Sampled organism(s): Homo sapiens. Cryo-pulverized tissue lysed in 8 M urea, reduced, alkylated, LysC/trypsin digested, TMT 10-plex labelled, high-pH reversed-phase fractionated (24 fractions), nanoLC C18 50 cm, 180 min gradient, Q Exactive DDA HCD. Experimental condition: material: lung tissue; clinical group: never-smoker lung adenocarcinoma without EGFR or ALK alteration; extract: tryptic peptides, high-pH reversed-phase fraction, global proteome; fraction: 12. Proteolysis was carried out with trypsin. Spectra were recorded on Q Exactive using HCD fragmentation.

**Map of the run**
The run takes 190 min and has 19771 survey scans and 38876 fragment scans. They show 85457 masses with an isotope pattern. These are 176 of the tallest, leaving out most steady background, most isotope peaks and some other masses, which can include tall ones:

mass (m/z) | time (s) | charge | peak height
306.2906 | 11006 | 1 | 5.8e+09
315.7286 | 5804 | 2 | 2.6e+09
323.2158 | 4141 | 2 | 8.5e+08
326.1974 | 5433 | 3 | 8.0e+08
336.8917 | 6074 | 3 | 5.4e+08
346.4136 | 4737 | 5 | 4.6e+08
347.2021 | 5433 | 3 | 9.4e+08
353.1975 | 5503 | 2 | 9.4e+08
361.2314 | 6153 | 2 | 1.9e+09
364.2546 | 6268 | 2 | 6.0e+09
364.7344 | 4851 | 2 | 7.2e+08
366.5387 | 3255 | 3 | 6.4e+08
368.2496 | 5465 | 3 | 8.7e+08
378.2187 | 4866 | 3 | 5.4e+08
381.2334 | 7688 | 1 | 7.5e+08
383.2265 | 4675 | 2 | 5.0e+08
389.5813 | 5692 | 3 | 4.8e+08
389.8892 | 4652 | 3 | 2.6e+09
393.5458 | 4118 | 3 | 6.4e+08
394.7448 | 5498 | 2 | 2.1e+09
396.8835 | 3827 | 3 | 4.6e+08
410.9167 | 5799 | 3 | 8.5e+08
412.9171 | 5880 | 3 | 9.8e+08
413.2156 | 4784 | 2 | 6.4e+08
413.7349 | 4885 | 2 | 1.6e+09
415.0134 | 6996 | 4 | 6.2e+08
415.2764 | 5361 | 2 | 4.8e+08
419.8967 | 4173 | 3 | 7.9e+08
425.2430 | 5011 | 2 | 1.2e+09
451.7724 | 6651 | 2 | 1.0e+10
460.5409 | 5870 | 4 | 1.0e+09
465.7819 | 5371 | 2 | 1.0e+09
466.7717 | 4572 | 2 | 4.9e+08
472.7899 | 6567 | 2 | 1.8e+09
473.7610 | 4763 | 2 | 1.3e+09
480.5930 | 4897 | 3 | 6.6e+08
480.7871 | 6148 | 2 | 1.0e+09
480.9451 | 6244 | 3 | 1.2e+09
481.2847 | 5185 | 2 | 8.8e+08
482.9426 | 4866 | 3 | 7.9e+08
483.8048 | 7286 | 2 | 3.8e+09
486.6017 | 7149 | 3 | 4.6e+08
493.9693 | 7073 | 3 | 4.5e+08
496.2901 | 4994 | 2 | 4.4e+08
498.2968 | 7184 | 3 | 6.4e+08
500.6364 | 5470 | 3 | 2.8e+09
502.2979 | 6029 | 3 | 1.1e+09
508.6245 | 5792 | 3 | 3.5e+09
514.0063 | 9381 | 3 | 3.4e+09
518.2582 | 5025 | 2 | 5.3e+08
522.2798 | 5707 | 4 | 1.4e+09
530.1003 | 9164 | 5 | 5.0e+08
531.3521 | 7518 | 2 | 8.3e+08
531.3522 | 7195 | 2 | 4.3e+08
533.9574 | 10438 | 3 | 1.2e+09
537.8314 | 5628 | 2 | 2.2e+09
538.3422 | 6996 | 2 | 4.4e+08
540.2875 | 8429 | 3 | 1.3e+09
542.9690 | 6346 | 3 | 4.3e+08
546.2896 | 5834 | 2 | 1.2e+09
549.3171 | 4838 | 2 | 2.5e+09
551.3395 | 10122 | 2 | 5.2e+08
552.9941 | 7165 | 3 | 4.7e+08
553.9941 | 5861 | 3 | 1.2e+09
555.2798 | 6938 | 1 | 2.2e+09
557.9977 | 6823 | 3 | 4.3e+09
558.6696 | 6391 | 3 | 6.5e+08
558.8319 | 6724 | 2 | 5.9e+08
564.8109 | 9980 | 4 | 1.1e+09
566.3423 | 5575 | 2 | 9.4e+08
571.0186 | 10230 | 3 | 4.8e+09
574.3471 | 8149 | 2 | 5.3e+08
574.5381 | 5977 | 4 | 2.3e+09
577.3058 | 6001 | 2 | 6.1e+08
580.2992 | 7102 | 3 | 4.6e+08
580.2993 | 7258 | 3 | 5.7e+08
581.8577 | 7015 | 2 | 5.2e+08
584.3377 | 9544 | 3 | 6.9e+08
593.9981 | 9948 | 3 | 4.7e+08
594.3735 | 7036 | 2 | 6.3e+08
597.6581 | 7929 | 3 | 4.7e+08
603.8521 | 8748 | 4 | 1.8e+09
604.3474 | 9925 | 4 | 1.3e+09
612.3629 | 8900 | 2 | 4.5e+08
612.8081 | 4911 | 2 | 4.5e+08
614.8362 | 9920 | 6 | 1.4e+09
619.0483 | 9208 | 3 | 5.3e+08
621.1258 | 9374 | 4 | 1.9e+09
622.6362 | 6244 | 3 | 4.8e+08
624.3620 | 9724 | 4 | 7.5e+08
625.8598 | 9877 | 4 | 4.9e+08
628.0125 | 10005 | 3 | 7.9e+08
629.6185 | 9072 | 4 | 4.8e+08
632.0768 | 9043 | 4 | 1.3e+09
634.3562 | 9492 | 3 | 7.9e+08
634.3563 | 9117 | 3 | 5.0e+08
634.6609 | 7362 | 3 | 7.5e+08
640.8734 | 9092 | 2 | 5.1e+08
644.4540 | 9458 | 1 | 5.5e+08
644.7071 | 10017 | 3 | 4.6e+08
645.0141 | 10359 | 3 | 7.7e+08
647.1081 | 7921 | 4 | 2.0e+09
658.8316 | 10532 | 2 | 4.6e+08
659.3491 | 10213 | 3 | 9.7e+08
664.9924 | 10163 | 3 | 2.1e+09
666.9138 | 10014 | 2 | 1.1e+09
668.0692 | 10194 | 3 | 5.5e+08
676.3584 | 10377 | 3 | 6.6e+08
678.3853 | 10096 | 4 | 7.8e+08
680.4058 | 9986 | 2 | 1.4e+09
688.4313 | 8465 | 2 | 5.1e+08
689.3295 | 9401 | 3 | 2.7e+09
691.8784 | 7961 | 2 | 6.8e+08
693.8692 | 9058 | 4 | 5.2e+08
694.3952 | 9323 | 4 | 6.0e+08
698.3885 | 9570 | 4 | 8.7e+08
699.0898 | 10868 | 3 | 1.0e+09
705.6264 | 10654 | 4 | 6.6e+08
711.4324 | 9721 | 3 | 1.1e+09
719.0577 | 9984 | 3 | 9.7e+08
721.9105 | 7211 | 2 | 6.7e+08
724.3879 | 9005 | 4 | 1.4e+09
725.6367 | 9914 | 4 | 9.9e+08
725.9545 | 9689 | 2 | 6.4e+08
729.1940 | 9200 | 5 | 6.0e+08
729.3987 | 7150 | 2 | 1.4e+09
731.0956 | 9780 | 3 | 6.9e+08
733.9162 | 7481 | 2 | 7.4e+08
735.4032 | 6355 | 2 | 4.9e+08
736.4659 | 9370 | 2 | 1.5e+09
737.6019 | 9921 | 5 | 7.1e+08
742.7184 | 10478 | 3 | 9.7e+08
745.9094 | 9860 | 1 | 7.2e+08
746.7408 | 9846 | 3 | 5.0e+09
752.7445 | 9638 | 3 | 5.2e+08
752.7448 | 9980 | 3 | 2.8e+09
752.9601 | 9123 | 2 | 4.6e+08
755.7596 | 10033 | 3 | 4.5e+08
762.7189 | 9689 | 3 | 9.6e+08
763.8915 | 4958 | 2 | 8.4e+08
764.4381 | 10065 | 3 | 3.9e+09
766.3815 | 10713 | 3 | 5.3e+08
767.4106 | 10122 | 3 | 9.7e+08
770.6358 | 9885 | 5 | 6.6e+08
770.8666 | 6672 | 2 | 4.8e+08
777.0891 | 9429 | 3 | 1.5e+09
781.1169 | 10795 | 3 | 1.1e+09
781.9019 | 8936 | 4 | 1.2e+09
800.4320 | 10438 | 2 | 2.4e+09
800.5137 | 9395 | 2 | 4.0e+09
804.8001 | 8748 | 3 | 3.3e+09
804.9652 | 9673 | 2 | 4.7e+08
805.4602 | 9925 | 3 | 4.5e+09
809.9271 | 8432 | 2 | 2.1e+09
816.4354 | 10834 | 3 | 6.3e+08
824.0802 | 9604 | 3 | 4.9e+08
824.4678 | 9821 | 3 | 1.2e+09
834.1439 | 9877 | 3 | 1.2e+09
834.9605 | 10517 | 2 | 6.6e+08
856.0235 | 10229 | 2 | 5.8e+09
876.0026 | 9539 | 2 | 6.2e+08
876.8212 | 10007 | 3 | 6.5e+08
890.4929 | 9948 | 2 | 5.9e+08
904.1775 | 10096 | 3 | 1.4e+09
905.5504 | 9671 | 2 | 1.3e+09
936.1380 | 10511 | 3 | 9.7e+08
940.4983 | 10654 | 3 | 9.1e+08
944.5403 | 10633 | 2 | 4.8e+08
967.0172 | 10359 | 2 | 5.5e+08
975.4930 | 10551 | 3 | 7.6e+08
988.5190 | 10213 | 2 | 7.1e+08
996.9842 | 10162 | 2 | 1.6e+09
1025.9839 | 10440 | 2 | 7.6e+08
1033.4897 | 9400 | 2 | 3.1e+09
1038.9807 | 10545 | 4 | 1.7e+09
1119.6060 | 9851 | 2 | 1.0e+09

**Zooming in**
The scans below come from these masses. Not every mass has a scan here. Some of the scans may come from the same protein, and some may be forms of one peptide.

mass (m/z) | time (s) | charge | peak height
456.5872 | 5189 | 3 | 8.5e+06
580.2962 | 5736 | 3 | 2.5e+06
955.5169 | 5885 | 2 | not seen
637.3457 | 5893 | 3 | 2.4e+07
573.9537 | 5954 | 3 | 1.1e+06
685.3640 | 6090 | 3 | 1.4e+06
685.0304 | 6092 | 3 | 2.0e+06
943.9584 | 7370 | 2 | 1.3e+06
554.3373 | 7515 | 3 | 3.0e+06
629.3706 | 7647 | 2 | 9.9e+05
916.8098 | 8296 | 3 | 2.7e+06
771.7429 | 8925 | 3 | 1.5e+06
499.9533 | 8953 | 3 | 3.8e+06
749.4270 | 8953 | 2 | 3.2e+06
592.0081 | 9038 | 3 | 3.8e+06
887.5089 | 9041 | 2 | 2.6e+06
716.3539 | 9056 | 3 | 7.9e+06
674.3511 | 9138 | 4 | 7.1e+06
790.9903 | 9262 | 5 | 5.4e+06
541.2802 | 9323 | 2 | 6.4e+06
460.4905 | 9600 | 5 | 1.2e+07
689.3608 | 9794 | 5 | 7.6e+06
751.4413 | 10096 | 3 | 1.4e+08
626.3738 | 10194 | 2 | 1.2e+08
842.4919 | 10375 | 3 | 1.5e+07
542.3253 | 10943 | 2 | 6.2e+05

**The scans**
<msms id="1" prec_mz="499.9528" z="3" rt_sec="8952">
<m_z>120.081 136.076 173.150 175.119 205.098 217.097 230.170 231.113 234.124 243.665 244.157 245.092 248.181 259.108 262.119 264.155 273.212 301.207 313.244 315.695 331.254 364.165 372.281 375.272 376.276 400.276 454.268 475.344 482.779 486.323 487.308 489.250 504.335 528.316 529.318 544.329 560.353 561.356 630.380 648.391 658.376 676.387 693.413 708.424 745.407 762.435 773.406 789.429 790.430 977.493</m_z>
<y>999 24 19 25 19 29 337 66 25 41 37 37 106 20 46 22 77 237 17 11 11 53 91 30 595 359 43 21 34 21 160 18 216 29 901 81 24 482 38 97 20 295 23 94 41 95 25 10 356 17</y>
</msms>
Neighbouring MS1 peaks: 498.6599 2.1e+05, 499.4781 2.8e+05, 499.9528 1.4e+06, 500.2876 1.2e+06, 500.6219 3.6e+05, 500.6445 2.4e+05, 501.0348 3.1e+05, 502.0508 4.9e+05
Rank 1: (+229.16)-AVEFNFGQK(+229.16)
Match confidence: 99%
Lower-ranked matches: none close
Assignments: 376.28 (y1 +K(+229.16)) | 504.34 (y2 +Q) | 561.36 (y3 +G) | 708.42 (y4 +F) | 301.21 (b1 +(+229.16)-A) | 400.28 (b2 +V) | 529.32 (b3 +E) | 676.39 (b4 +F) | 790.43 (b5 +N) | 486.32 (y2-H2O) | 487.31 (y2-NH3) | 244.16 (y2-NH3 2+) | 544.33 (y3-NH3) | 658.38 (b4-H2O) | 773.41 (b5-NH3) | 977.49 (b7-NH3) | 273.21 (a1) | 372.28 (a2) | 648.39 (a4) | 762.44 (a5) | 205.10 (int FG) | 234.12 (int FN-CO) | 262.12 (int FN) | 120.08 (imm(F)) | 230.17 (whole tag)

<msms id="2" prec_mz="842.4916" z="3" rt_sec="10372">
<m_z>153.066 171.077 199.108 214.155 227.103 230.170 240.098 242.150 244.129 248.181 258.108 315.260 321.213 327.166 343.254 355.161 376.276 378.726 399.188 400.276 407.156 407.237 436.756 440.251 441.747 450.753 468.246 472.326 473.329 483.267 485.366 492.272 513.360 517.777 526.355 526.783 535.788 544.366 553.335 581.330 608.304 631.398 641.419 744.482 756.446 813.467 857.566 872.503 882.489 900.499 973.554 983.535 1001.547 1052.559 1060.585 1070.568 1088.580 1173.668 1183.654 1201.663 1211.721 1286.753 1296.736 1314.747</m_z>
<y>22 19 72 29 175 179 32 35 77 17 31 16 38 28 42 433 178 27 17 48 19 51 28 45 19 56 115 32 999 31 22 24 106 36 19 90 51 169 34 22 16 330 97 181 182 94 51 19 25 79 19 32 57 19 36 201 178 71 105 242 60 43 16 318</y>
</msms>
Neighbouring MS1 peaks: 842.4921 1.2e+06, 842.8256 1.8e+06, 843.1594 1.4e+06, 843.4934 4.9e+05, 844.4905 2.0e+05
Rank 1: (+229.16)-LGLQDGSTSLLPEQLLSAPK(+229.16)
Match confidence: 99%
Lower-ranked matches: none close
Assignments: 376.28 (y1 +K(+229.16)) | 473.33 (y2 +P) | 544.37 (y3 +A) | 631.40 (y4 +S) | 744.48 (y5 +L) | 857.57 (y6 +L) | 1211.72 (y9 +PEQ) | 343.25 (b1 +(+229.16)-L) | 400.28 (b2 +G) | 513.36 (b3 +L) | 641.42 (b4 +Q) | 756.45 (b5 +D) | 813.47 (b6 +G) | 900.50 (b7 +S) | 1001.55 (b8 +T) | 1088.58 (b9 +S) | 1201.66 (b10 +L) | 1314.75 (b11 +L) | 526.36 (y3-H2O) | 882.49 (b7-H2O) | 983.54 (b8-H2O) | 1070.57 (b9-H2O) | 1183.65 (b10-H2O) | 1296.74 (b11-H2O) | 315.26 (a1) | 485.37 (a3) | 872.50 (a7) | 973.55 (a8) | 1060.59 (a9) | 1173.67 (a10) | 1286.75 (a11) | 199.11 (int PE-CO) | 214.16 (int LQ-CO) | 227.10 (int PE) | 240.10 (int EQ-H2O) | 242.15 (int LQ) | 258.11 (int EQ) | 355.16 (int PEQ) | 468.25 (int LPEQ) | 581.33 (int PEQLL) | 230.17 (whole tag)

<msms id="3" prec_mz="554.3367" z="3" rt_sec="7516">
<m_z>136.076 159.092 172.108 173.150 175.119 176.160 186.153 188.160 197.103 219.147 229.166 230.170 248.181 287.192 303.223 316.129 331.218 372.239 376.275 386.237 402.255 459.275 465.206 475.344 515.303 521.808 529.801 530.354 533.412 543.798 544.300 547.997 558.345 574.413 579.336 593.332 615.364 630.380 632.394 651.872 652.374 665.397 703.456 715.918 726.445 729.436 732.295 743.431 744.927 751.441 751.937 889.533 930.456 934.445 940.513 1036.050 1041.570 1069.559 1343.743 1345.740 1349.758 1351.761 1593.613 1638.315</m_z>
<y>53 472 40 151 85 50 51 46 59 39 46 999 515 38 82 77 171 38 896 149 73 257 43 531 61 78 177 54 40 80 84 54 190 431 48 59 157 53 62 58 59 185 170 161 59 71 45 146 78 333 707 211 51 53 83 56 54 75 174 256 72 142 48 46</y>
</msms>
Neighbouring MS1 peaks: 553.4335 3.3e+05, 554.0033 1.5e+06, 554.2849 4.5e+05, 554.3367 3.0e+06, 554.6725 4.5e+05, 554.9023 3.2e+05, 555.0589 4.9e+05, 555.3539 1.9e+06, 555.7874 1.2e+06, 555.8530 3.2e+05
Rank 1: (+229.16)-TAGVGRWEVVK(+229.16) picked at isotope +1
Match confidence: 99%
Lower-ranked matches: none close
Assignments: 376.28 (y1 +K(+229.16)) | 475.34 (y2 +V) | 574.41 (y3 +V) | 703.46 (y4 +E) | 889.53 (y5 +W) | 665.40 (y10 2+) | 331.22 (b1 +(+229.16)-T) | 402.26 (b2 +A) | 459.28 (b3 +G) | 558.35 (b4 +V) | 615.36 (b5 +G) | 386.24 (b6 2+ +R) | 543.80 (b8 2+ +WE) | 593.33 (b9 2+ +V) | 940.51 (b7-NH3) | 1069.56 (b8-NH3) | 303.22 (a1) | 530.35 (a4) | 548.00 (prec-H2O 3+) | 316.13 (int WE) | 159.09 (imm(W)) | 230.17 (whole tag) | 544.30 (b8 2+ M+1)

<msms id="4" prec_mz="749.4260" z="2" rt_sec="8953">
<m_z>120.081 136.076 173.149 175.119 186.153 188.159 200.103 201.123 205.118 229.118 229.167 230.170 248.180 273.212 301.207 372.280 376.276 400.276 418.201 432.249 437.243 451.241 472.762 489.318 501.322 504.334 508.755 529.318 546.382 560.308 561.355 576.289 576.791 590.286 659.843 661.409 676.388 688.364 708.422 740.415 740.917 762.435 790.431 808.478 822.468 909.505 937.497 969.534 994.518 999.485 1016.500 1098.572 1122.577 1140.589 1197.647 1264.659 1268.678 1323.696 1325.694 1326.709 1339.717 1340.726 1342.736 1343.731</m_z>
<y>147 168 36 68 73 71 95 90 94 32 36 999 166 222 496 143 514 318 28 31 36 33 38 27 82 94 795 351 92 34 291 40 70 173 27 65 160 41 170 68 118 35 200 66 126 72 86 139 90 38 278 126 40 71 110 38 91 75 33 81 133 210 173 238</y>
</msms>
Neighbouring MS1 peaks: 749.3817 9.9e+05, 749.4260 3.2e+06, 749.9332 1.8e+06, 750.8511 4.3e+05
The same neutral mass as scan 1, in a different charge state and at about the same time. Recurring here: that scan's b2, b3, b4, b5, y1, y2, y3 and y4.
Rank 1: (+229.16)-AVEFNFGQK(+229.16)
Match confidence: 99%
Lower-ranked matches: none close
Assignments: 376.28 (y1 +K(+229.16)) | 504.33 (y2 +Q) | 561.36 (y3 +G) | 708.42 (y4 +F) | 822.47 (y5 +N) | 969.53 (y6 +F) | 1098.57 (y7 +E) | 1197.65 (y8 +V) | 301.21 (b1 +(+229.16)-A) | 400.28 (b2 +V) | 529.32 (b3 +E) | 676.39 (b4 +F) | 790.43 (b5 +N) | 937.50 (b6 +F) | 994.52 (b7 +G) | 1122.58 (b8 +Q) | 273.21 (a1) | 372.28 (a2) | 501.32 (a3) | 762.44 (a5) | 909.51 (a6) | 740.42 (prec-H2O 2+) | 740.92 (prec-NH3 2+) | 201.12 (int VE-CO) | 229.12 (int VE) | 120.08 (imm(F)) | 230.17 (whole tag)

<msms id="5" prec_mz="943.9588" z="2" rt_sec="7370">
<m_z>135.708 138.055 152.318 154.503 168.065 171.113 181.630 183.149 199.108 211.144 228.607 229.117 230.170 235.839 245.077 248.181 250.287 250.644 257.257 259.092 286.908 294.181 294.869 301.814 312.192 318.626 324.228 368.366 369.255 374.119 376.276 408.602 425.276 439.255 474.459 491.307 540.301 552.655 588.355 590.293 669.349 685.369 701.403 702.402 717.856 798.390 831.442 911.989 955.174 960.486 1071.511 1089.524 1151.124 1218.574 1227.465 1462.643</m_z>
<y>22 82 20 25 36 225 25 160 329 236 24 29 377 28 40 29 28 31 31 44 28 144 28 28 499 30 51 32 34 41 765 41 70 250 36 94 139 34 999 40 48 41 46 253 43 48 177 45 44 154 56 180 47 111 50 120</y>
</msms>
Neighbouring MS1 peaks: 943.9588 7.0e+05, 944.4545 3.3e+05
Rank 1: TPLLDEEEEENPDK(+229.16)
Match confidence: 99%
Lower-ranked matches: none close
Assignments: 376.28 (y1 +K(+229.16)) | 491.31 (y2 +D) | 588.36 (y3 +P) | 702.40 (y4 +N) | 831.44 (y5 +E) | 960.49 (y6 +E) | 1089.52 (y7 +E) | 1218.57 (y8 +E) | 1462.64 (y10 +DE) | 199.11 (b2 +TP) | 312.19 (b3 +L) | 425.28 (b4 +L) | 540.30 (b5 +D) | 669.35 (b6 +E) | 798.39 (b7 +E) | 685.37 (y4-NH3) | 1071.51 (y7-H2O) | 294.18 (b3-H2O) | 171.11 (a2) | 183.15 (int PL-CO) | 211.14 (int PL) | 229.12 (int LD) | 245.08 (int DE) | 259.09 (int EE) | 324.23 (int PLL) | 374.12 (int DEE) | 439.26 (int PLLD) | 230.17 (whole tag)

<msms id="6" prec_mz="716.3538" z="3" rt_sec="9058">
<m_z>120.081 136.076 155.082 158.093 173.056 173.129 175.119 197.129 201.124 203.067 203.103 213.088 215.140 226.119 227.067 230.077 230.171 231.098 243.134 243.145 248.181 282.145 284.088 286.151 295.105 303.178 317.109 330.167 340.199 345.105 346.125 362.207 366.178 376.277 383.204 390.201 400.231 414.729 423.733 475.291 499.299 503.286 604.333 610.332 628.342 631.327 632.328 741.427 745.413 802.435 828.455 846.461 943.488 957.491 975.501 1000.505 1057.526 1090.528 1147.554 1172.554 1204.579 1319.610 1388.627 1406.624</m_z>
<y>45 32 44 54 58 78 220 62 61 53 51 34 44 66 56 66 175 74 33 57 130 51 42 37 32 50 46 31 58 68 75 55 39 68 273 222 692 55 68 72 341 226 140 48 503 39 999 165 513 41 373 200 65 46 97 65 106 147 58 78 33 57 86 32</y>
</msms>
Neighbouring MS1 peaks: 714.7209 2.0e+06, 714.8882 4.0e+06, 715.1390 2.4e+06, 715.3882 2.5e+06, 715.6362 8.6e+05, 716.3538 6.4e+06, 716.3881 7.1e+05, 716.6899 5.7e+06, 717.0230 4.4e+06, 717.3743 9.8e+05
Rank 1: (+229.16)-C(+57.02)LEITEDGGDSIEVPGAR
Match confidence: 99%
Lower-ranked matches: none close
Assignments: 175.12 (y1 +R) | 303.18 (y3 +GA) | 400.23 (y4 +P) | 499.30 (y5 +V) | 628.34 (y6 +E) | 741.43 (y7 +I) | 828.46 (y8 +S) | 414.73 (y8 2+) | 943.49 (y9 +D) | 1000.51 (y10 +G) | 1057.53 (y11 +G) | 1172.55 (y12 +D) | 390.20 (b1 +(+229.16)-C(+57.02)) | 503.29 (b2 +L) | 632.33 (b3 +E) | 745.41 (b4 +I) | 846.46 (b5 +T) | 975.50 (b6 +E) | 1090.53 (b7 +D) | 1147.55 (b8 +G) | 1204.58 (b9 +G) | 1319.61 (b10 +D) | 1406.62 (b11 +S) | 158.09 (y1-NH3) | 286.15 (y3-NH3) | 383.20 (y4-NH3) | 610.33 (y6-H2O) | 957.49 (b6-H2O) | 1388.63 (b11-H2O) | 362.21 (a1) | 475.29 (a2) | 604.33 (a3) | 155.08 (int PG) | 173.06 (int DG) | 173.13 (int SI-CO) | 197.13 (int VP) | 201.12 (int SI) | 203.07 (int DS) | 203.10 (int TE-CO) | 213.09 (int TE-H2O) | 215.14 (int IT) | 226.12 (int PGA) | 230.08 (int DGG) | 231.10 (int TE) | 243.13 (int LE) | 317.11 (int GGDS) | 330.17 (int SIE) | 345.11 (int DGGD) | 346.13 (int TED) | 230.17 (whole tag)

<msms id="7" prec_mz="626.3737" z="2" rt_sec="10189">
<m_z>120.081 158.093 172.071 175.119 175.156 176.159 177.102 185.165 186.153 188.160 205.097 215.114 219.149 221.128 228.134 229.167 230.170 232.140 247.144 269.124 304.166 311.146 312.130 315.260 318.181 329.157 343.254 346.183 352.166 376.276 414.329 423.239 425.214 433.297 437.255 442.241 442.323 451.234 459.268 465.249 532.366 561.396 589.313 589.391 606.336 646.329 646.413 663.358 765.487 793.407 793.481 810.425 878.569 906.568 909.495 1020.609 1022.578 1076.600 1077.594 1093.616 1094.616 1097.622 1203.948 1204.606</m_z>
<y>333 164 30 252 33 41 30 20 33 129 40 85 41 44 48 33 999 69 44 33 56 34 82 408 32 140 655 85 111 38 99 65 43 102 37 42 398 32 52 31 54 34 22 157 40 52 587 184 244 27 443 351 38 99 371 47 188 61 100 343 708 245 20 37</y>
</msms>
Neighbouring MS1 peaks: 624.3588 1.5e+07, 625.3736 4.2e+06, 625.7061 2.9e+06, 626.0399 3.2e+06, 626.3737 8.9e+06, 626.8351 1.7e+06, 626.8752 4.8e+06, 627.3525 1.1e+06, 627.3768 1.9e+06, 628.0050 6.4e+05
Rank 1: (+229.16)-LVFGFLNGR
Match confidence: 99%
Lower-ranked matches: none close
Assignments: 175.12 (y1 +R) | 232.14 (y2 +G) | 346.18 (y3 +N) | 459.27 (y4 +L) | 606.34 (y5 +F) | 663.36 (y6 +G) | 810.43 (y7 +F) | 909.50 (y8 +V) | 343.25 (b1 +(+229.16)-L) | 442.32 (b2 +V) | 589.39 (b3 +F) | 646.41 (b4 +G) | 793.48 (b5 +F) | 906.57 (b6 +L) | 1020.61 (b7 +N) | 158.09 (y1-NH3) | 215.11 (y2-NH3) | 329.16 (y3-NH3) | 442.24 (y4-NH3) | 589.31 (y5-NH3) | 646.33 (y6-NH3) | 315.26 (a1) | 414.33 (a2) | 561.40 (a3) | 765.49 (a5) | 878.57 (a6) | 172.07 (int NG) | 177.10 (int FG-CO) | 205.10 (int FG) | 219.15 (int VF-CO) | 228.13 (int LN) | 247.14 (int VF) | 304.17 (int VFG) | 318.18 (int GFL) | 352.17 (int FGF) | 451.23 (int VFGF) | 465.25 (int FGFL) | 120.08 (imm(F)) | 230.17 (whole tag)

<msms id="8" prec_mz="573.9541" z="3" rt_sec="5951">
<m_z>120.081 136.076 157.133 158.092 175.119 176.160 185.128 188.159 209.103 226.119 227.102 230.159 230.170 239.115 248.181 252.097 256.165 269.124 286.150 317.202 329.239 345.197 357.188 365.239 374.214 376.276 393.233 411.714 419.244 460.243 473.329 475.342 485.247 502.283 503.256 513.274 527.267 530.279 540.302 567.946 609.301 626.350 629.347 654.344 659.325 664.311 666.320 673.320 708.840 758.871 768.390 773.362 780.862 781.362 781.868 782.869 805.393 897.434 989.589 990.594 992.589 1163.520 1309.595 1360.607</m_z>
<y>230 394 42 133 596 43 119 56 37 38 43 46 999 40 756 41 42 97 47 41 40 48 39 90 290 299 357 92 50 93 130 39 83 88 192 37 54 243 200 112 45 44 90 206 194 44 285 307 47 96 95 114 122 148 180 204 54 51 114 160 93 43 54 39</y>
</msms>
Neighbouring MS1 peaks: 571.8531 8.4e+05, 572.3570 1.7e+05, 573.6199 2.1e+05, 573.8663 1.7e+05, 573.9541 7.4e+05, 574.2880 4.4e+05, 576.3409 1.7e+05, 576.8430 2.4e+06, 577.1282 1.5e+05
Rank 1: (+229.16)-YFNNERYEAQR picked at isotope +1
Match confidence: 99%
Lower-ranked matches: none close
Assignments: 175.12 (y1 +R) | 374.21 (y3 +AQ) | 503.26 (y4 +E) | 666.32 (y5 +Y) | 411.71 (y6 2+ +R) | 393.23 (b1 +(+229.16)-Y) | 540.30 (b2 +F) | 654.34 (b3 +N) | 768.39 (b4 +N) | 897.43 (b5 +E) | 527.27 (b6 2+ +R) | 673.32 (b8 2+ +YE) | 708.84 (b9 2+ +A) | 158.09 (y1-NH3) | 286.15 (y2-NH3) | 357.19 (y3-NH3) | 485.25 (y4-H2O) | 805.39 (y6-NH3) | 1309.60 (y10-NH3) | 664.31 (b8-H2O 2+) | 365.24 (a1) | 626.35 (a3) | 567.95 (prec-NH3 3+) | 120.08 (imm(F)) | 136.08 (imm(Y)) | 230.17 (whole tag)

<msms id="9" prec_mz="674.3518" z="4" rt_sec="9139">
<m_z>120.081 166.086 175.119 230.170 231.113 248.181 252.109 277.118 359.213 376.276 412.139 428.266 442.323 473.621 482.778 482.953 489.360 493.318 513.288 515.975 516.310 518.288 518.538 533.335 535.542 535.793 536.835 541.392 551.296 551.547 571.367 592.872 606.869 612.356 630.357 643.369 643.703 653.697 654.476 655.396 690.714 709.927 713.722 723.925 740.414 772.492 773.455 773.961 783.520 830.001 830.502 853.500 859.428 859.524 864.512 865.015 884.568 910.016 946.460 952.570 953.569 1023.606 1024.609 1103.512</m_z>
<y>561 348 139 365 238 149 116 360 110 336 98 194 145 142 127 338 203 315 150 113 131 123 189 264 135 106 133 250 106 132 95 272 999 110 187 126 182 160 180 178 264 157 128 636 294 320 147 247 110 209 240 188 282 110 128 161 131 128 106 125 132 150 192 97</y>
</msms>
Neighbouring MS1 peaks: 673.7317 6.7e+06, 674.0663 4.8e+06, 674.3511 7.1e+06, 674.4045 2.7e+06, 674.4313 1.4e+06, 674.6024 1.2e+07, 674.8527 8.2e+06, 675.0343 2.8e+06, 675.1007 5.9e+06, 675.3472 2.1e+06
Rank 1: (+229.16)-EVLAGRPLFPHVLC(+57.02)HNC(+57.02)AVEF
Match confidence: 99%
Lower-ranked matches: none close
Assignments: 166.09 (y1 +F) | 359.21 (b1 +(+229.16)-E) | 571.37 (b3 +VL) | 428.27 (b6 2+ +AGR) | 952.57 (b7 +P) | 533.34 (b8 2+ +L) | 606.87 (b9 2+ +F) | 655.40 (b10 2+ +P) | 723.93 (b11 2+ +H) | 482.95 (b11 3+) | 773.46 (b12 2+ +V) | 515.98 (b12 3+) | 830.00 (b13 2+ +L) | 910.02 (b14 2+ +C(+57.02)) | 690.71 (b16 3+ +HN) | 277.12 (y2-H2O) | 412.14 (int C(+57.02)HN) | 120.08 (imm(F)) | 230.17 (whole tag) | 516.31 (b12 3+ M+1) | 773.96 (b12 2+ M+1) | 830.50 (b13 2+ M+1) | 953.57 (b7 M+1)

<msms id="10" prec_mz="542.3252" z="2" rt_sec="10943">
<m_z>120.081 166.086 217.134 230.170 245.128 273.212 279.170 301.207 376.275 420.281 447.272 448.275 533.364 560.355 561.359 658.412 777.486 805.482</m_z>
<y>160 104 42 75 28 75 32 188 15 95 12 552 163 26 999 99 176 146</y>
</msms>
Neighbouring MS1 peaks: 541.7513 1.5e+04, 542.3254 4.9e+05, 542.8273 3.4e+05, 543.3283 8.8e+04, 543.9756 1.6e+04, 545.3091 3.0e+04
Rank 1: (+229.16)-AFLPFLF
Match confidence: 99%
Lower-ranked matches: none close
Assignments: 166.09 (y1 +F) | 279.17 (y2 +L) | 301.21 (b1 +(+229.16)-A) | 448.28 (b2 +F) | 561.36 (b3 +L) | 658.41 (b4 +P) | 805.48 (b5 +F) | 273.21 (a1) | 420.28 (a2) | 533.36 (a3) | 777.49 (a5) | 217.13 (int PF-CO) | 245.13 (int PF) | 120.08 (imm(F)) | 230.17 (whole tag)

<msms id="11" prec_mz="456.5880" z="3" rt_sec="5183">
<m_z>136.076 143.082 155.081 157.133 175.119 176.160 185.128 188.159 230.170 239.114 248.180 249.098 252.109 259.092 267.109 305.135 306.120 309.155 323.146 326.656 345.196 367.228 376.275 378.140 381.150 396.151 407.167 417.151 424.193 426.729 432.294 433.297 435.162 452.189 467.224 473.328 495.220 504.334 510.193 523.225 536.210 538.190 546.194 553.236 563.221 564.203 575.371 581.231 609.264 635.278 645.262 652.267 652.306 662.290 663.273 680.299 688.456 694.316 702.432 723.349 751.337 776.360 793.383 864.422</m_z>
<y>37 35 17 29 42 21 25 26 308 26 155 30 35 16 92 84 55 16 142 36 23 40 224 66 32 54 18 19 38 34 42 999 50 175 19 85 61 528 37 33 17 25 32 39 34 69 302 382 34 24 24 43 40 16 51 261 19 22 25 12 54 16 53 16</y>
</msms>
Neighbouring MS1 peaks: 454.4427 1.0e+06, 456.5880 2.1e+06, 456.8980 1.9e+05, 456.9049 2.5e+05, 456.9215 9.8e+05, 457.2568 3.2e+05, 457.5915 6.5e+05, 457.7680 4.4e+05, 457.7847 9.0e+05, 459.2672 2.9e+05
Rank 1: ANHEEVLAAGK(+229.16)
Match confidence: 99%
Lower-ranked matches: none close
Assignments: 376.28 (y1 +K(+229.16)) | 433.30 (y2 +G) | 504.33 (y3 +A) | 575.37 (y4 +A) | 688.46 (y5 +L) | 323.15 (b3 +ANH) | 452.19 (b4 +E) | 581.23 (b5 +E) | 680.30 (b6 +V) | 793.38 (b7 +L) | 864.42 (b8 +A) | 305.14 (b3-H2O) | 306.12 (b3-NH3) | 435.16 (b4-NH3) | 563.22 (b5-H2O) | 564.20 (b5-NH3) | 662.29 (b6-H2O) | 663.27 (b6-NH3) | 776.36 (b7-NH3) | 424.19 (a4) | 553.24 (a5) | 652.31 (a6) | 143.08 (int AA) | 157.13 (int LA-CO) | 185.13 (int LA) | 239.11 (int HE-CO) | 249.10 (int HE-H2O) | 252.11 (int NH) | 259.09 (int EE) | 267.11 (int HE) | 378.14 (int HEE-H2O) | 381.15 (int NHE) | 396.15 (int HEE) | 495.22 (int HEEV) | 510.19 (int NHEE) | 230.17 (whole tag)

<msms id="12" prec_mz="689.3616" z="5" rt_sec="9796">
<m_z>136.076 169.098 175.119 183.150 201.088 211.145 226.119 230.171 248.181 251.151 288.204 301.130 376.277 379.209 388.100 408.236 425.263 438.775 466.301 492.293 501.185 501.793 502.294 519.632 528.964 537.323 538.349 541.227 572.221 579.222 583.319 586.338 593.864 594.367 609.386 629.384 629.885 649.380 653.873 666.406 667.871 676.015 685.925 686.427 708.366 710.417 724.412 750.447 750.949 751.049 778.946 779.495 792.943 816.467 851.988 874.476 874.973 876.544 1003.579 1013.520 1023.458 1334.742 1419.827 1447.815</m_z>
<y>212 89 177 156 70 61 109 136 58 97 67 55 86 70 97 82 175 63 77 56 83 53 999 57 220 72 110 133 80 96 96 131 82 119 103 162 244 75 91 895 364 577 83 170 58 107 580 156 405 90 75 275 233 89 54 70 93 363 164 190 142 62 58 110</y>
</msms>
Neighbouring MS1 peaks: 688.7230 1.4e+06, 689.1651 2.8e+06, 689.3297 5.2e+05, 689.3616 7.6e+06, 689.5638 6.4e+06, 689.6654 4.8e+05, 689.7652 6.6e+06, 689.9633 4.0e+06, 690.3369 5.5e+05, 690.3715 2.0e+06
Rank 1: (+229.16)-FILREDPAYLHYYDPAGAEDPLGAIHLR picked at isotope +1
Match confidence: 99%
Lower-ranked matches: none close
Assignments: 175.12 (y1 +R) | 288.20 (y2 +L) | 425.26 (y3 +H) | 538.35 (y4 +I) | 609.39 (y5 +A) | 666.41 (y6 +G) | 779.50 (y7 +L) | 876.54 (y8 +P) | 438.78 (y8 2+) | 1003.58 (b6) | 502.29 (b6 2+) | 586.34 (b8 2+ +PA) | 1334.74 (b9 +Y) | 667.87 (b9 2+) | 1447.82 (b10 +L) | 724.41 (b10 2+) | 792.94 (b11 2+ +H) | 528.96 (b11 3+) | 874.48 (b12 2+ +Y) | 583.32 (b12 3+) | 1013.52 (b14 2+ +YD) | 676.02 (b14 3+) | 708.37 (b15 3+ +P) | 751.05 (b17 3+ +AG) | 408.24 (y3-NH3) | 649.38 (y6-NH3) | 1419.83 (a10) | 169.10 (int PA) | 183.15 (int PL-CO) | 201.09 (int AE) | 211.15 (int PL) | 226.12 (int PAG) | 251.15 (int LH) | 301.13 (int HY) | 379.21 (int GAIH) | 541.23 (int PAGAED) | 579.22 (int HYYD) | 136.08 (imm(Y)) | 230.17 (whole tag) | 874.97 (b12 2+ M+1)

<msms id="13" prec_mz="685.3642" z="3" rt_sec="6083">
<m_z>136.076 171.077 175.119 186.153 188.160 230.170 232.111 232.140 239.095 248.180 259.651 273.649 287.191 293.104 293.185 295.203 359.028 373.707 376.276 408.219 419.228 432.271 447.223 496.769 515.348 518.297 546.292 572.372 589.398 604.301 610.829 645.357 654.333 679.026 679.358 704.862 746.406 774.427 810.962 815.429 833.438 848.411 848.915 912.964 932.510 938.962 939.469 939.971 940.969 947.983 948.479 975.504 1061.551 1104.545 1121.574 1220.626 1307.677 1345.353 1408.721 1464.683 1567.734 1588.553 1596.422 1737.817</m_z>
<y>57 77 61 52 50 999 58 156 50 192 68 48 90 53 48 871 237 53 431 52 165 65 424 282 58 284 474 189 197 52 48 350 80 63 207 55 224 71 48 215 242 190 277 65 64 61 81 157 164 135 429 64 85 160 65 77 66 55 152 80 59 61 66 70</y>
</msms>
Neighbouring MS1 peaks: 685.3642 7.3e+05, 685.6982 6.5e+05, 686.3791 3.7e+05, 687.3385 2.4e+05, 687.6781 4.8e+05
Rank 1: (+229.16)-GC(+57.02)VVTSVESNSN(+0.98)GRK(+229.16) picked at isotope +1
Match confidence: 90%
Lower-ranked matches: none close
Assignments: 376.28 (y1 +K(+229.16)) | 589.40 (y3 +GR) | 295.20 (y3 2+) | 496.77 (y7 2+) | 1121.57 (y8 +E) | 610.83 (y9 2+ +V) | 1307.68 (y10 +S) | 1408.72 (y11 +T) | 704.86 (y11 2+) | 287.19 (b1 +(+229.16)-G) | 447.22 (b2 +C(+57.02)) | 546.29 (b3 +V) | 645.36 (b4 +V) | 746.41 (b5 +T) | 833.44 (b6 +S) | 932.51 (b7 +V) | 1061.55 (b8 +E) | 1464.68 (b12) | 515.35 (y2-NH3) | 572.37 (y3-NH3) | 774.43 (y5-NH3) | 975.50 (y7-NH3) | 1104.55 (y8-NH3) | 815.43 (b6-H2O) | 419.23 (a2) | 518.30 (a3) | 679.03 (prec-H2O 3+) | 679.36 (prec-NH3 3+) | 230.17 (whole tag)

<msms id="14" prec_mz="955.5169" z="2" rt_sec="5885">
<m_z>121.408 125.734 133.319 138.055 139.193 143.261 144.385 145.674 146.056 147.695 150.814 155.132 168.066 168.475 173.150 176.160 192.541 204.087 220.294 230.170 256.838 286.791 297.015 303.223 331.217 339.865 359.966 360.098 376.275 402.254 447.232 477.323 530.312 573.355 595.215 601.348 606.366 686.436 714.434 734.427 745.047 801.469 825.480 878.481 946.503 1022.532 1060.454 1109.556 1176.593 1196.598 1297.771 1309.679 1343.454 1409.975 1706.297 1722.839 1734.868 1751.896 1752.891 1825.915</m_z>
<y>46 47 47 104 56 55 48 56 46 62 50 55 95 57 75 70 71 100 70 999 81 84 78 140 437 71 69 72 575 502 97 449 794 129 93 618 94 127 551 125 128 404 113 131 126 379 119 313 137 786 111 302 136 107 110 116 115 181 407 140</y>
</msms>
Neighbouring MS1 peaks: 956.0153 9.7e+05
Rank 1: (+229.16)-TAQALSSGSGSQETK(+229.16)
Match confidence: 99%
Lower-ranked matches: none close
Assignments: 376.28 (y1 +K(+229.16)) | 477.32 (y2 +T) | 606.37 (y3 +E) | 734.43 (y4 +Q) | 878.48 (y6 +GS) | 1022.53 (y8 +GS) | 1109.56 (y9 +S) | 1196.60 (y10 +S) | 1309.68 (y11 +L) | 331.22 (b1 +(+229.16)-T) | 402.25 (b2 +A) | 530.31 (b3 +Q) | 601.35 (b4 +A) | 714.43 (b5 +L) | 801.47 (b6 +S) | 1176.59 (b11) | 303.22 (a1) | 573.36 (a4) | 686.44 (a5) | 946.50 (prec-H2O 2+) | 230.17 (whole tag)

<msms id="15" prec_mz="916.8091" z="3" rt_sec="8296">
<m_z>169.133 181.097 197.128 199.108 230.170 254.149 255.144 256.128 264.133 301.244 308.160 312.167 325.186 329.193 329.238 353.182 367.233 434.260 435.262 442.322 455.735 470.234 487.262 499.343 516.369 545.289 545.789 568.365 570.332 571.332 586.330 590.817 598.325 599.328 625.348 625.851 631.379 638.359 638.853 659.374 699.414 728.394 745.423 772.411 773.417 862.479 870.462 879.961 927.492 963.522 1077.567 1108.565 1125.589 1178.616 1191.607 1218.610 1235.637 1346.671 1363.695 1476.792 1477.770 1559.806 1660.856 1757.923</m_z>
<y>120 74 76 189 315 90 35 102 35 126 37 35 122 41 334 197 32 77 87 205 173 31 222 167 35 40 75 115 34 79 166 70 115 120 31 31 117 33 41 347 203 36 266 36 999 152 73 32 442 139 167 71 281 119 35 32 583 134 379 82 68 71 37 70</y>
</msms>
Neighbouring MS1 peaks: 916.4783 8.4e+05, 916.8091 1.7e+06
Rank 1: (+229.16)-VLGC(+57.02)NPGPM(+15.99)TLQGTNTYLVGTGPR
Match confidence: 99%
Lower-ranked matches: none close
Assignments: 329.19 (y3 +GPR) | 487.26 (y5 +GT) | 586.33 (y6 +V) | 699.41 (y7 +L) | 862.48 (y8 +Y) | 963.52 (y9 +T) | 1077.57 (y10 +N) | 1178.62 (y11 +T) | 1235.64 (y12 +G) | 1363.70 (y13 +Q) | 1476.79 (y14 +L) | 329.24 (b1 +(+229.16)-V) | 442.32 (b2 +L) | 499.34 (b3 +G) | 659.37 (b4 +C(+57.02)) | 773.42 (b5 +N) | 870.46 (b6 +P) | 927.49 (b7 +G) | 255.14 (y2-NH3) | 312.17 (y3-NH3) | 470.23 (y5-NH3) | 1218.61 (y12-NH3) | 1346.67 (y13-NH3) | 1559.81 (y15-H2O) | 1660.86 (y16-CH4SO) | 1757.92 (y17-CH4SO) | 301.24 (a1) | 631.38 (a4) | 745.42 (a5) | 256.13 (int TGP) | 230.17 (whole tag)

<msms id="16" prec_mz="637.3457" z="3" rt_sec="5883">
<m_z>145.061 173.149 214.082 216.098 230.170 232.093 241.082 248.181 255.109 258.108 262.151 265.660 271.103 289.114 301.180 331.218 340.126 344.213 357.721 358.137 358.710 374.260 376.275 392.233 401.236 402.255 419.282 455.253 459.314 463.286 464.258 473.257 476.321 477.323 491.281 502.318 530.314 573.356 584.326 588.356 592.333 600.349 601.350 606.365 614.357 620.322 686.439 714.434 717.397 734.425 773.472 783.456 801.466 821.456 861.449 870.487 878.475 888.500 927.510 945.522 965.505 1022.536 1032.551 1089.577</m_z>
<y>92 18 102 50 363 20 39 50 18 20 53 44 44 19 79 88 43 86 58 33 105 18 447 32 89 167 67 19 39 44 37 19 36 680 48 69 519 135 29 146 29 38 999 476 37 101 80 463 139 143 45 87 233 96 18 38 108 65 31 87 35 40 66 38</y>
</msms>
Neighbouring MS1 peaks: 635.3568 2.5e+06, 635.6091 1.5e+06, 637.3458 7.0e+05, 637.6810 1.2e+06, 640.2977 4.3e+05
The same neutral mass as scan 14, at another charge and at about the same time. Shared peaks include that scan's b5, b6, y1, y2, y3, y4, y6 and y8.
Rank 1: (+229.16)-TAQALSSGSGSQETK(+229.16)
Match confidence: 99%
Lower-ranked matches: none close
Assignments: 376.28 (y1 +K(+229.16)) | 477.32 (y2 +T) | 606.37 (y3 +E) | 734.43 (y4 +Q) | 821.46 (y5 +S) | 878.48 (y6 +G) | 965.51 (y7 +S) | 1022.54 (y8 +G) | 331.22 (b1 +(+229.16)-T) | 402.26 (b2 +A) | 530.31 (b3 +Q) | 601.35 (b4 +A) | 714.43 (b5 +L) | 801.47 (b6 +S) | 888.50 (b7 +S) | 945.52 (b8 +G) | 1032.55 (b9 +S) | 1089.58 (b10 +G) | 459.31 (y2-H2O) | 588.36 (y3-H2O) | 717.40 (y4-NH3) | 358.71 (y4-H2O 2+) | 861.45 (y6-NH3) | 584.33 (b4-NH3) | 783.46 (b6-H2O) | 870.49 (b7-H2O) | 927.51 (b8-H2O) | 374.26 (a2) | 502.32 (a3) | 573.36 (a4) | 686.44 (a5) | 773.47 (a6) | 145.06 (int SG) | 214.08 (int SSG-H2O) | 216.10 (int SQ) | 232.09 (int SSG) | 258.11 (int QE) | 289.11 (int SGSG) | 230.17 (whole tag)

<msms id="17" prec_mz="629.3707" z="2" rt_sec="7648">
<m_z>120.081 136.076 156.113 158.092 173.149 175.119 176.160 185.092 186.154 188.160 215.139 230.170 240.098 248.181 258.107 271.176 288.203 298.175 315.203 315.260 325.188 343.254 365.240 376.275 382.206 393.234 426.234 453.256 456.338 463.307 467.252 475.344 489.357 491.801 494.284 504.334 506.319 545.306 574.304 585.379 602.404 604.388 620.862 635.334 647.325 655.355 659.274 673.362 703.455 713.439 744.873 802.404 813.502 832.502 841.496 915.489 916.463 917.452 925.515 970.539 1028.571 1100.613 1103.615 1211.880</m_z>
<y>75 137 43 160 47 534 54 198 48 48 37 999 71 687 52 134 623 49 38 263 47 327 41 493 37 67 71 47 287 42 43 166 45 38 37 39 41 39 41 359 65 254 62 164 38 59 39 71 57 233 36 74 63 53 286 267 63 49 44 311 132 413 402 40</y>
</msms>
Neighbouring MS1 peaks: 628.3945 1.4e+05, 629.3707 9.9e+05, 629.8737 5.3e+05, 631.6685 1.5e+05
Rank 1: (+229.16)-LLEQQELR
Match confidence: 99%
Lower-ranked matches: none close
Assignments: 175.12 (y1 +R) | 288.20 (y2 +L) | 545.31 (y4 +QE) | 673.36 (y5 +Q) | 802.40 (y6 +E) | 915.49 (y7 +L) | 343.25 (b1 +(+229.16)-L) | 456.34 (b2 +L) | 585.38 (b3 +E) | 713.44 (b4 +Q) | 841.50 (b5 +Q) | 970.54 (b6 +E) | 158.09 (y1-NH3) | 271.18 (y2-NH3) | 655.36 (y5-H2O) | 315.26 (a1) | 813.50 (a5) | 620.86 (prec-NH3 2+) | 240.10 (int EQ-H2O) | 258.11 (int EQ) | 230.17 (whole tag)

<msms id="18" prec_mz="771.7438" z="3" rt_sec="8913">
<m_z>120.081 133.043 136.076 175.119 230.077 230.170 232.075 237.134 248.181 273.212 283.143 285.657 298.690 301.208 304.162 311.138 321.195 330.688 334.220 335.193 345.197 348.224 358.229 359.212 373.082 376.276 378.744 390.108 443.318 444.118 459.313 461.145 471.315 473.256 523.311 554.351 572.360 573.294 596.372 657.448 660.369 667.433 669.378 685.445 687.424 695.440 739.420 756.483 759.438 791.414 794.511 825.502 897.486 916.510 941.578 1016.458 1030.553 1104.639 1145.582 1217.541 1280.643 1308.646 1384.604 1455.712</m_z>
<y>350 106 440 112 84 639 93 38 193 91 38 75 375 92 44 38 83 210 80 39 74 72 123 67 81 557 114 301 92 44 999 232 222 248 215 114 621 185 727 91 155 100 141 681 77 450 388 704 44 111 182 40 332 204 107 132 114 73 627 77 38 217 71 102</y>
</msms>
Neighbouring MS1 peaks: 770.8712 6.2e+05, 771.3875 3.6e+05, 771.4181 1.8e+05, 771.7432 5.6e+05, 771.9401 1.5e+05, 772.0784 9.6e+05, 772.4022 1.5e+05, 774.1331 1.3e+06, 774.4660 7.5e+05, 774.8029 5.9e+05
Rank 1: (+229.16)-AGLTIAC(+57.02)NDYFVVHM(+15.99)K(+229.16)
Match confidence: 99%
Lower-ranked matches: none close
Assignments: 376.28 (y1 +K(+229.16)) | 523.31 (y2 +M(+15.99)) | 660.37 (y3 +H) | 330.69 (y3 2+) | 759.44 (y4 +V) | 301.21 (b1 +(+229.16)-A) | 358.23 (b2 +G) | 471.32 (b3 +L) | 572.36 (b4 +T) | 685.45 (b5 +I) | 756.48 (b6 +A) | 916.51 (b7 +C(+57.02)) | 1030.55 (b8 +N) | 1145.58 (b9 +D) | 1308.65 (b10 +Y) | 1455.71 (b11 +F) | 459.31 (y2-CH4SO) | 596.37 (y3-CH4SO) | 298.69 (y3-CH4SO 2+) | 695.44 (y4-CH4SO) | 794.51 (y5-CH4SO) | 941.58 (y6-CH4SO) | 1104.64 (y7-CH4SO) | 554.35 (b4-H2O) | 667.43 (b5-H2O) | 273.21 (a1) | 443.32 (a3) | 657.45 (a5) | 1280.64 (a10) | 230.08 (int ND) | 232.08 (int AC(+57.02)) | 237.13 (int VH) | 283.14 (int YF-CO) | 311.14 (int YF) | 390.11 (int C(+57.02)ND) | 461.15 (int AC(+57.02)ND) | 120.08 (imm(F)) | 133.04 (imm(C(cam))) | 136.08 (imm(Y)) | 230.17 (whole tag)

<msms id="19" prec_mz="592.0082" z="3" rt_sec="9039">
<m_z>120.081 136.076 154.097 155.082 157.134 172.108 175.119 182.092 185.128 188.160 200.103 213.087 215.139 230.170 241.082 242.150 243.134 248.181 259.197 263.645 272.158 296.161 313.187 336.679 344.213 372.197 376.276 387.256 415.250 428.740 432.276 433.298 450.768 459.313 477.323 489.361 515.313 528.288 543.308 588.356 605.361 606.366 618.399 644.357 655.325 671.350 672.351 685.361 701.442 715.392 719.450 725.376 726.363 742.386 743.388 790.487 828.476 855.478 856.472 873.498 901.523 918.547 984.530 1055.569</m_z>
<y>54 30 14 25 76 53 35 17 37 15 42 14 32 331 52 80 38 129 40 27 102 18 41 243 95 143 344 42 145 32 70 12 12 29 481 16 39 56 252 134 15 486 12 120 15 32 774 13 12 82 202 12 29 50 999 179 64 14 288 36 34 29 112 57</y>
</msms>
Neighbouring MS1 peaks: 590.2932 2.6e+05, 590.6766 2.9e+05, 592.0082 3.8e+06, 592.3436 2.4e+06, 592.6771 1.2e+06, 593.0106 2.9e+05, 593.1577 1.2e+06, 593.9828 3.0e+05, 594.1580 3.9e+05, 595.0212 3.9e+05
Rank 1: (+229.16)-NAQEALQAIETK(+229.16)
Match confidence: 99%
Lower-ranked matches: none close
Assignments: 376.28 (y1 +K(+229.16)) | 477.32 (y2 +T) | 606.37 (y3 +E) | 719.45 (y4 +I) | 790.49 (y5 +A) | 918.55 (y6 +Q) | 344.21 (b1 +(+229.16)-N) | 415.25 (b2 +A) | 543.31 (b3 +Q) | 672.35 (b4 +E) | 743.39 (b5 +A) | 856.47 (b6 +L) | 984.53 (b7 +Q) | 1055.57 (b8 +A) | 459.31 (y2-H2O) | 588.36 (y3-H2O) | 701.44 (y4-H2O) | 901.52 (y6-NH3) | 450.77 (y6-H2O 2+) | 655.33 (b4-NH3) | 725.38 (b5-H2O) | 726.36 (b5-NH3) | 387.26 (a2) | 515.31 (a3) | 644.36 (a4) | 715.39 (a5) | 828.48 (a6) | 157.13 (int AL-CO) | 172.11 (int AQ-CO) | 185.13 (int AL) | 200.10 (int AQ) | 215.14 (int IE-CO) | 242.15 (int LQ) | 243.13 (int IE) | 313.19 (int ALQ) | 230.17 (whole tag)

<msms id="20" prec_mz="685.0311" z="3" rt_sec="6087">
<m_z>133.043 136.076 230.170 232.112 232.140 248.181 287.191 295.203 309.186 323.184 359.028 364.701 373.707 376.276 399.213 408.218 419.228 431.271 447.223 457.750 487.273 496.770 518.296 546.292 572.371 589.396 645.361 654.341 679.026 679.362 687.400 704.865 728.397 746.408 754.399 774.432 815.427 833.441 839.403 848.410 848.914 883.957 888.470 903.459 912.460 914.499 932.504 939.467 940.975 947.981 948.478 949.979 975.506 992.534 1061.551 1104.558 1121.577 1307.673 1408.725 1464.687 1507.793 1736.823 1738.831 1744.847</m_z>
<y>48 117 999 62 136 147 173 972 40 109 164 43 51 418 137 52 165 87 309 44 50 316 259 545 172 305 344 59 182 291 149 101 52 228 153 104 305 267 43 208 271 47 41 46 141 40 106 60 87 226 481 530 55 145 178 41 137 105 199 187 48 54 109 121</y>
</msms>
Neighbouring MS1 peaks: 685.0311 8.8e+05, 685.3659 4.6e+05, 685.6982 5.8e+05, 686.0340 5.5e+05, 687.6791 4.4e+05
Rank 1: (+229.16)-GC(+57.02)VVTSVESNSN(+0.98)GRK(+229.16)
Match confidence: 99%
Lower-ranked matches: none close
Assignments: 376.28 (y1 +K(+229.16)) | 589.40 (y3 +GR) | 295.20 (y3 2+) | 992.53 (y7) | 496.77 (y7 2+) | 1121.58 (y8 +E) | 1307.67 (y10 +SV) | 654.34 (y10 2+) | 1408.73 (y11 +T) | 704.87 (y11 2+) | 1507.79 (y12 +V) | 754.40 (y12 2+) | 883.96 (y14 2+ +C(+57.02)V) | 287.19 (b1 +(+229.16)-G) | 447.22 (b2 +C(+57.02)) | 546.29 (b3 +V) | 645.36 (b4 +V) | 746.41 (b5 +T) | 833.44 (b6 +S) | 932.50 (b7 +V) | 1061.55 (b8 +E) | 1464.69 (b12) | 839.40 (b14 2+ +GR) | 572.37 (y3-NH3) | 687.40 (y4-NH3) | 774.43 (y5-NH3) | 888.47 (y6-NH3) | 975.51 (y7-NH3) | 1104.56 (y8-NH3) | 728.40 (b5-H2O) | 815.43 (b6-H2O) | 914.50 (b7-H2O) | 419.23 (a2) | 518.30 (a3) | 679.03 (prec-H2O 3+) | 679.36 (prec-NH3 3+) | 133.04 (imm(C(cam))) | 230.17 (whole tag)

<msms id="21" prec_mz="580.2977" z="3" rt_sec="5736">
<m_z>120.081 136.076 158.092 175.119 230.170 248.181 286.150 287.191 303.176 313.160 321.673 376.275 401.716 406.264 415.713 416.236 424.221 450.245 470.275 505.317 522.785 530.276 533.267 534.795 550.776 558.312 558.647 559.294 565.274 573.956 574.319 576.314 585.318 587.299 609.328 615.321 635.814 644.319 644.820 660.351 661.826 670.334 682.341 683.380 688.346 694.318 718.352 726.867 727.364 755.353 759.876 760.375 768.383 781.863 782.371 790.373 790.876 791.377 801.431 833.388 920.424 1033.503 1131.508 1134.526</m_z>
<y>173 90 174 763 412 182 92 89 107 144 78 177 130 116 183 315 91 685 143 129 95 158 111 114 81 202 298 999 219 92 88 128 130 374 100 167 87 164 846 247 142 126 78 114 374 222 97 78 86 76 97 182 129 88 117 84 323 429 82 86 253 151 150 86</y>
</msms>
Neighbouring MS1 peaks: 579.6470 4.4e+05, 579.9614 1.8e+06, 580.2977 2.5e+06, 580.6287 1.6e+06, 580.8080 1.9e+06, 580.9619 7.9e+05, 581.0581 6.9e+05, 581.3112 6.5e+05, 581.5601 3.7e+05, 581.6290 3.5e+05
Rank 1: (+229.16)-GENGTLSREDFQR picked at isotope +1
Match confidence: 99%
Lower-ranked matches: none close
Assignments: 175.12 (y1 +R) | 303.18 (y2 +Q) | 450.25 (y3 +F) | 565.27 (y4 +D) | 694.32 (y5 +E) | 661.83 (y11 2+) | 287.19 (b1 +(+229.16)-G) | 416.24 (b2 +E) | 530.28 (b3 +N) | 587.30 (b4 +G) | 688.35 (b5 +T) | 801.43 (b6 +L) | 522.79 (b8 2+ +SR) | 644.82 (b10 2+ +ED) | 718.35 (b11 2+ +F) | 158.09 (y1-NH3) | 286.15 (y2-NH3) | 833.39 (y6-NH3) | 920.42 (y7-NH3) | 1033.50 (y8-NH3) | 670.33 (b5-H2O) | 635.81 (b10-H2O 2+) | 660.35 (a5) | 573.96 (prec-H2O 3+) | 120.08 (imm(F)) | 230.17 (whole tag)

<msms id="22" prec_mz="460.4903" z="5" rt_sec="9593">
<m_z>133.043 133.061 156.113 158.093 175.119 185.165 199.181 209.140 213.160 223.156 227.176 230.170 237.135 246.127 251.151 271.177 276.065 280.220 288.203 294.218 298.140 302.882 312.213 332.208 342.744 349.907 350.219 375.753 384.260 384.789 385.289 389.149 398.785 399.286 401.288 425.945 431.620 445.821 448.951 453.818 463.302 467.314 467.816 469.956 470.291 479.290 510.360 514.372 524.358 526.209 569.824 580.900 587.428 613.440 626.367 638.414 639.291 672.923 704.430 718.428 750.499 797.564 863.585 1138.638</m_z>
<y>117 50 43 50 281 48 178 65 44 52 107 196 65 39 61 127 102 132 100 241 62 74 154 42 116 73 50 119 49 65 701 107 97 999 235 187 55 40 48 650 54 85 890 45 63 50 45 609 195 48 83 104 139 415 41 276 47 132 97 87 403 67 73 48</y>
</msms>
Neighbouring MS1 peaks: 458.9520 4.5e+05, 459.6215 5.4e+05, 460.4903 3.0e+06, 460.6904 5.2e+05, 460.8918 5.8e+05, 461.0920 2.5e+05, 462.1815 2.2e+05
Rank 1: (+229.16)-K(+229.16)PLHLLDC(+57.02)IHVLLIR
Match confidence: 99%
Lower-ranked matches: none close
Assignments: 175.12 (y1 +R) | 288.20 (y2 +I) | 401.29 (y3 +L) | 514.37 (y4 +L) | 613.44 (y5 +V) | 750.50 (y6 +H) | 375.75 (y6 2+) | 863.59 (y7 +I) | 1138.64 (y9 +DC(+57.02)) | 569.82 (y9 2+) | 626.37 (y10 2+ +L) | 587.43 (b1 +(+229.16)-K(+229.16)) | 294.22 (b1 2+) | 342.74 (b2 2+ +P) | 797.56 (b3 +L) | 399.29 (b3 2+) | 467.82 (b4 2+ +H) | 312.21 (b4 3+) | 524.36 (b5 2+ +L) | 349.91 (b5 3+) | 580.90 (b6 2+ +L) | 638.41 (b7 2+ +D) | 425.95 (b7 3+) | 718.43 (b8 2+ +C(+57.02)) | 479.29 (b8 3+) | 158.09 (y1-NH3) | 271.18 (y2-NH3) | 384.26 (y3-NH3) | 185.17 (int VL-CO) | 199.18 (int LL-CO) | 209.14 (int HV-CO) | 213.16 (int VL) | 223.16 (int LH-CO) | 227.18 (int LL) | 237.14 (int HV) | 251.15 (int LH) | 276.07 (int DC(+57.02)) | 350.22 (int IHV) | 389.15 (int LDC(+57.02)) | 463.30 (int IHVL) | 526.21 (int DC(+57.02)IH) | 133.04 (imm(C(cam))) | 230.17 (whole tag)

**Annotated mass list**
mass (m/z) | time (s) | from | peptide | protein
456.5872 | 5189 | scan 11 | ANHEEVLAAGK(+229.16) | PNP
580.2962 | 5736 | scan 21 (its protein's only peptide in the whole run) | (+229.16)-GENGTLSREDFQR picked at isotope +1 | CHP1 (rests on one peptide)
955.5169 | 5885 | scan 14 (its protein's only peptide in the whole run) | (+229.16)-TAQALSSGSGSQETK(+229.16) | OXSR1 (rests on one peptide)
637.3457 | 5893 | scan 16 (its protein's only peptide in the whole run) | (+229.16)-TAQALSSGSGSQETK(+229.16) | OXSR1 (rests on one peptide)
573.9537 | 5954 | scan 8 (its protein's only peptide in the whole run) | (+229.16)-YFNNERYEAQR picked at isotope +1 | ABCB7 (rests on one peptide)
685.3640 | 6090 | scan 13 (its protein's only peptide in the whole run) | (+229.16)-GC(+57.02)VVTSVESNSN(+0.98)GRK(+229.16) picked at isotope +1 | PLEK (rests on one peptide)
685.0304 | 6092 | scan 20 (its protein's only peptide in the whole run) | (+229.16)-GC(+57.02)VVTSVESNSN(+0.98)GRK(+229.16) | PLEK (rests on one peptide)
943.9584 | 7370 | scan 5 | TPLLDEEEEENPDK(+229.16) | ATP2B4
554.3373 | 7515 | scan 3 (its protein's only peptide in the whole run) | (+229.16)-TAGVGRWEVVK(+229.16) picked at isotope +1 | TMEM214 (rests on one peptide)
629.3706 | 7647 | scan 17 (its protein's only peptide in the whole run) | (+229.16)-LLEQQELR | NOL10 (rests on one peptide)
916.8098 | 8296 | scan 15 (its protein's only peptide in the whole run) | (+229.16)-VLGC(+57.02)NPGPM(+15.99)TLQGTNTYLVGTGPR | LACTB2 (rests on one peptide)
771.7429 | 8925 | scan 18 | (+229.16)-AGLTIAC(+57.02)NDYFVVHM(+15.99)K(+229.16) | S100A10
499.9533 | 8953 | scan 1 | (+229.16)-AVEFNFGQK(+229.16) | HNRNPU
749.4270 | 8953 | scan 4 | (+229.16)-AVEFNFGQK(+229.16) | HNRNPU
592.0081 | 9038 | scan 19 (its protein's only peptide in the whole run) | (+229.16)-NAQEALQAIETK(+229.16) | XPOT (rests on one peptide)
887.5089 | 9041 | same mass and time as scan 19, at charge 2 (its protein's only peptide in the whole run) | (+229.16)-NAQEALQAIETK(+229.16) | XPOT (rests on one peptide)
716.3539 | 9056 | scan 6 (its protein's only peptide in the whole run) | (+229.16)-C(+57.02)LEITEDGGDSIEVPGAR | SERPINB5 (rests on one peptide)
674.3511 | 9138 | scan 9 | (+229.16)-EVLAGRPLFPHVLC(+57.02)HNC(+57.02)AVEF | HNRNPU
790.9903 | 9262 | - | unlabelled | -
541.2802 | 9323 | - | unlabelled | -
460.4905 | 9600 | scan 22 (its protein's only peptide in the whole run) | (+229.16)-K(+229.16)PLHLLDC(+57.02)IHVLLIR | NUP155 (rests on one peptide)
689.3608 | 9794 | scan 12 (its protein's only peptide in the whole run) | (+229.16)-FILREDPAYLHYYDPAGAEDPLGAIHLR picked at isotope +1 | PLEK (rests on one peptide)
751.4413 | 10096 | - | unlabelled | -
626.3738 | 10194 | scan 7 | (+229.16)-LVFGFLNGR | PNP
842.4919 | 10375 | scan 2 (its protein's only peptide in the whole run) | (+229.16)-LGLQDGSTSLLPEQLLSAPK(+229.16) | GORAB (rests on one peptide)
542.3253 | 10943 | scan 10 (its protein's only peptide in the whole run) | (+229.16)-AFLPFLF | SRD5A3 (rests on one peptide)

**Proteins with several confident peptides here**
- Scans 1, 4 and 9: 2 peptides of Heterogeneous nuclear ribonucleoprotein U (HNRNPU, Q00839). These scans cover residues 437-462 of its 825 residues.
- Scans 7 and 11: 2 peptides of Purine nucleoside phosphorylase (PNP, P00491). These scans cover residues 68-76 and 255-265 of its 289 residues.
- Scans 12, 13 and 20: 2 peptides of Pleckstrin (PLEK, P08567). These scans cover residues 266-308 of its 350 residues.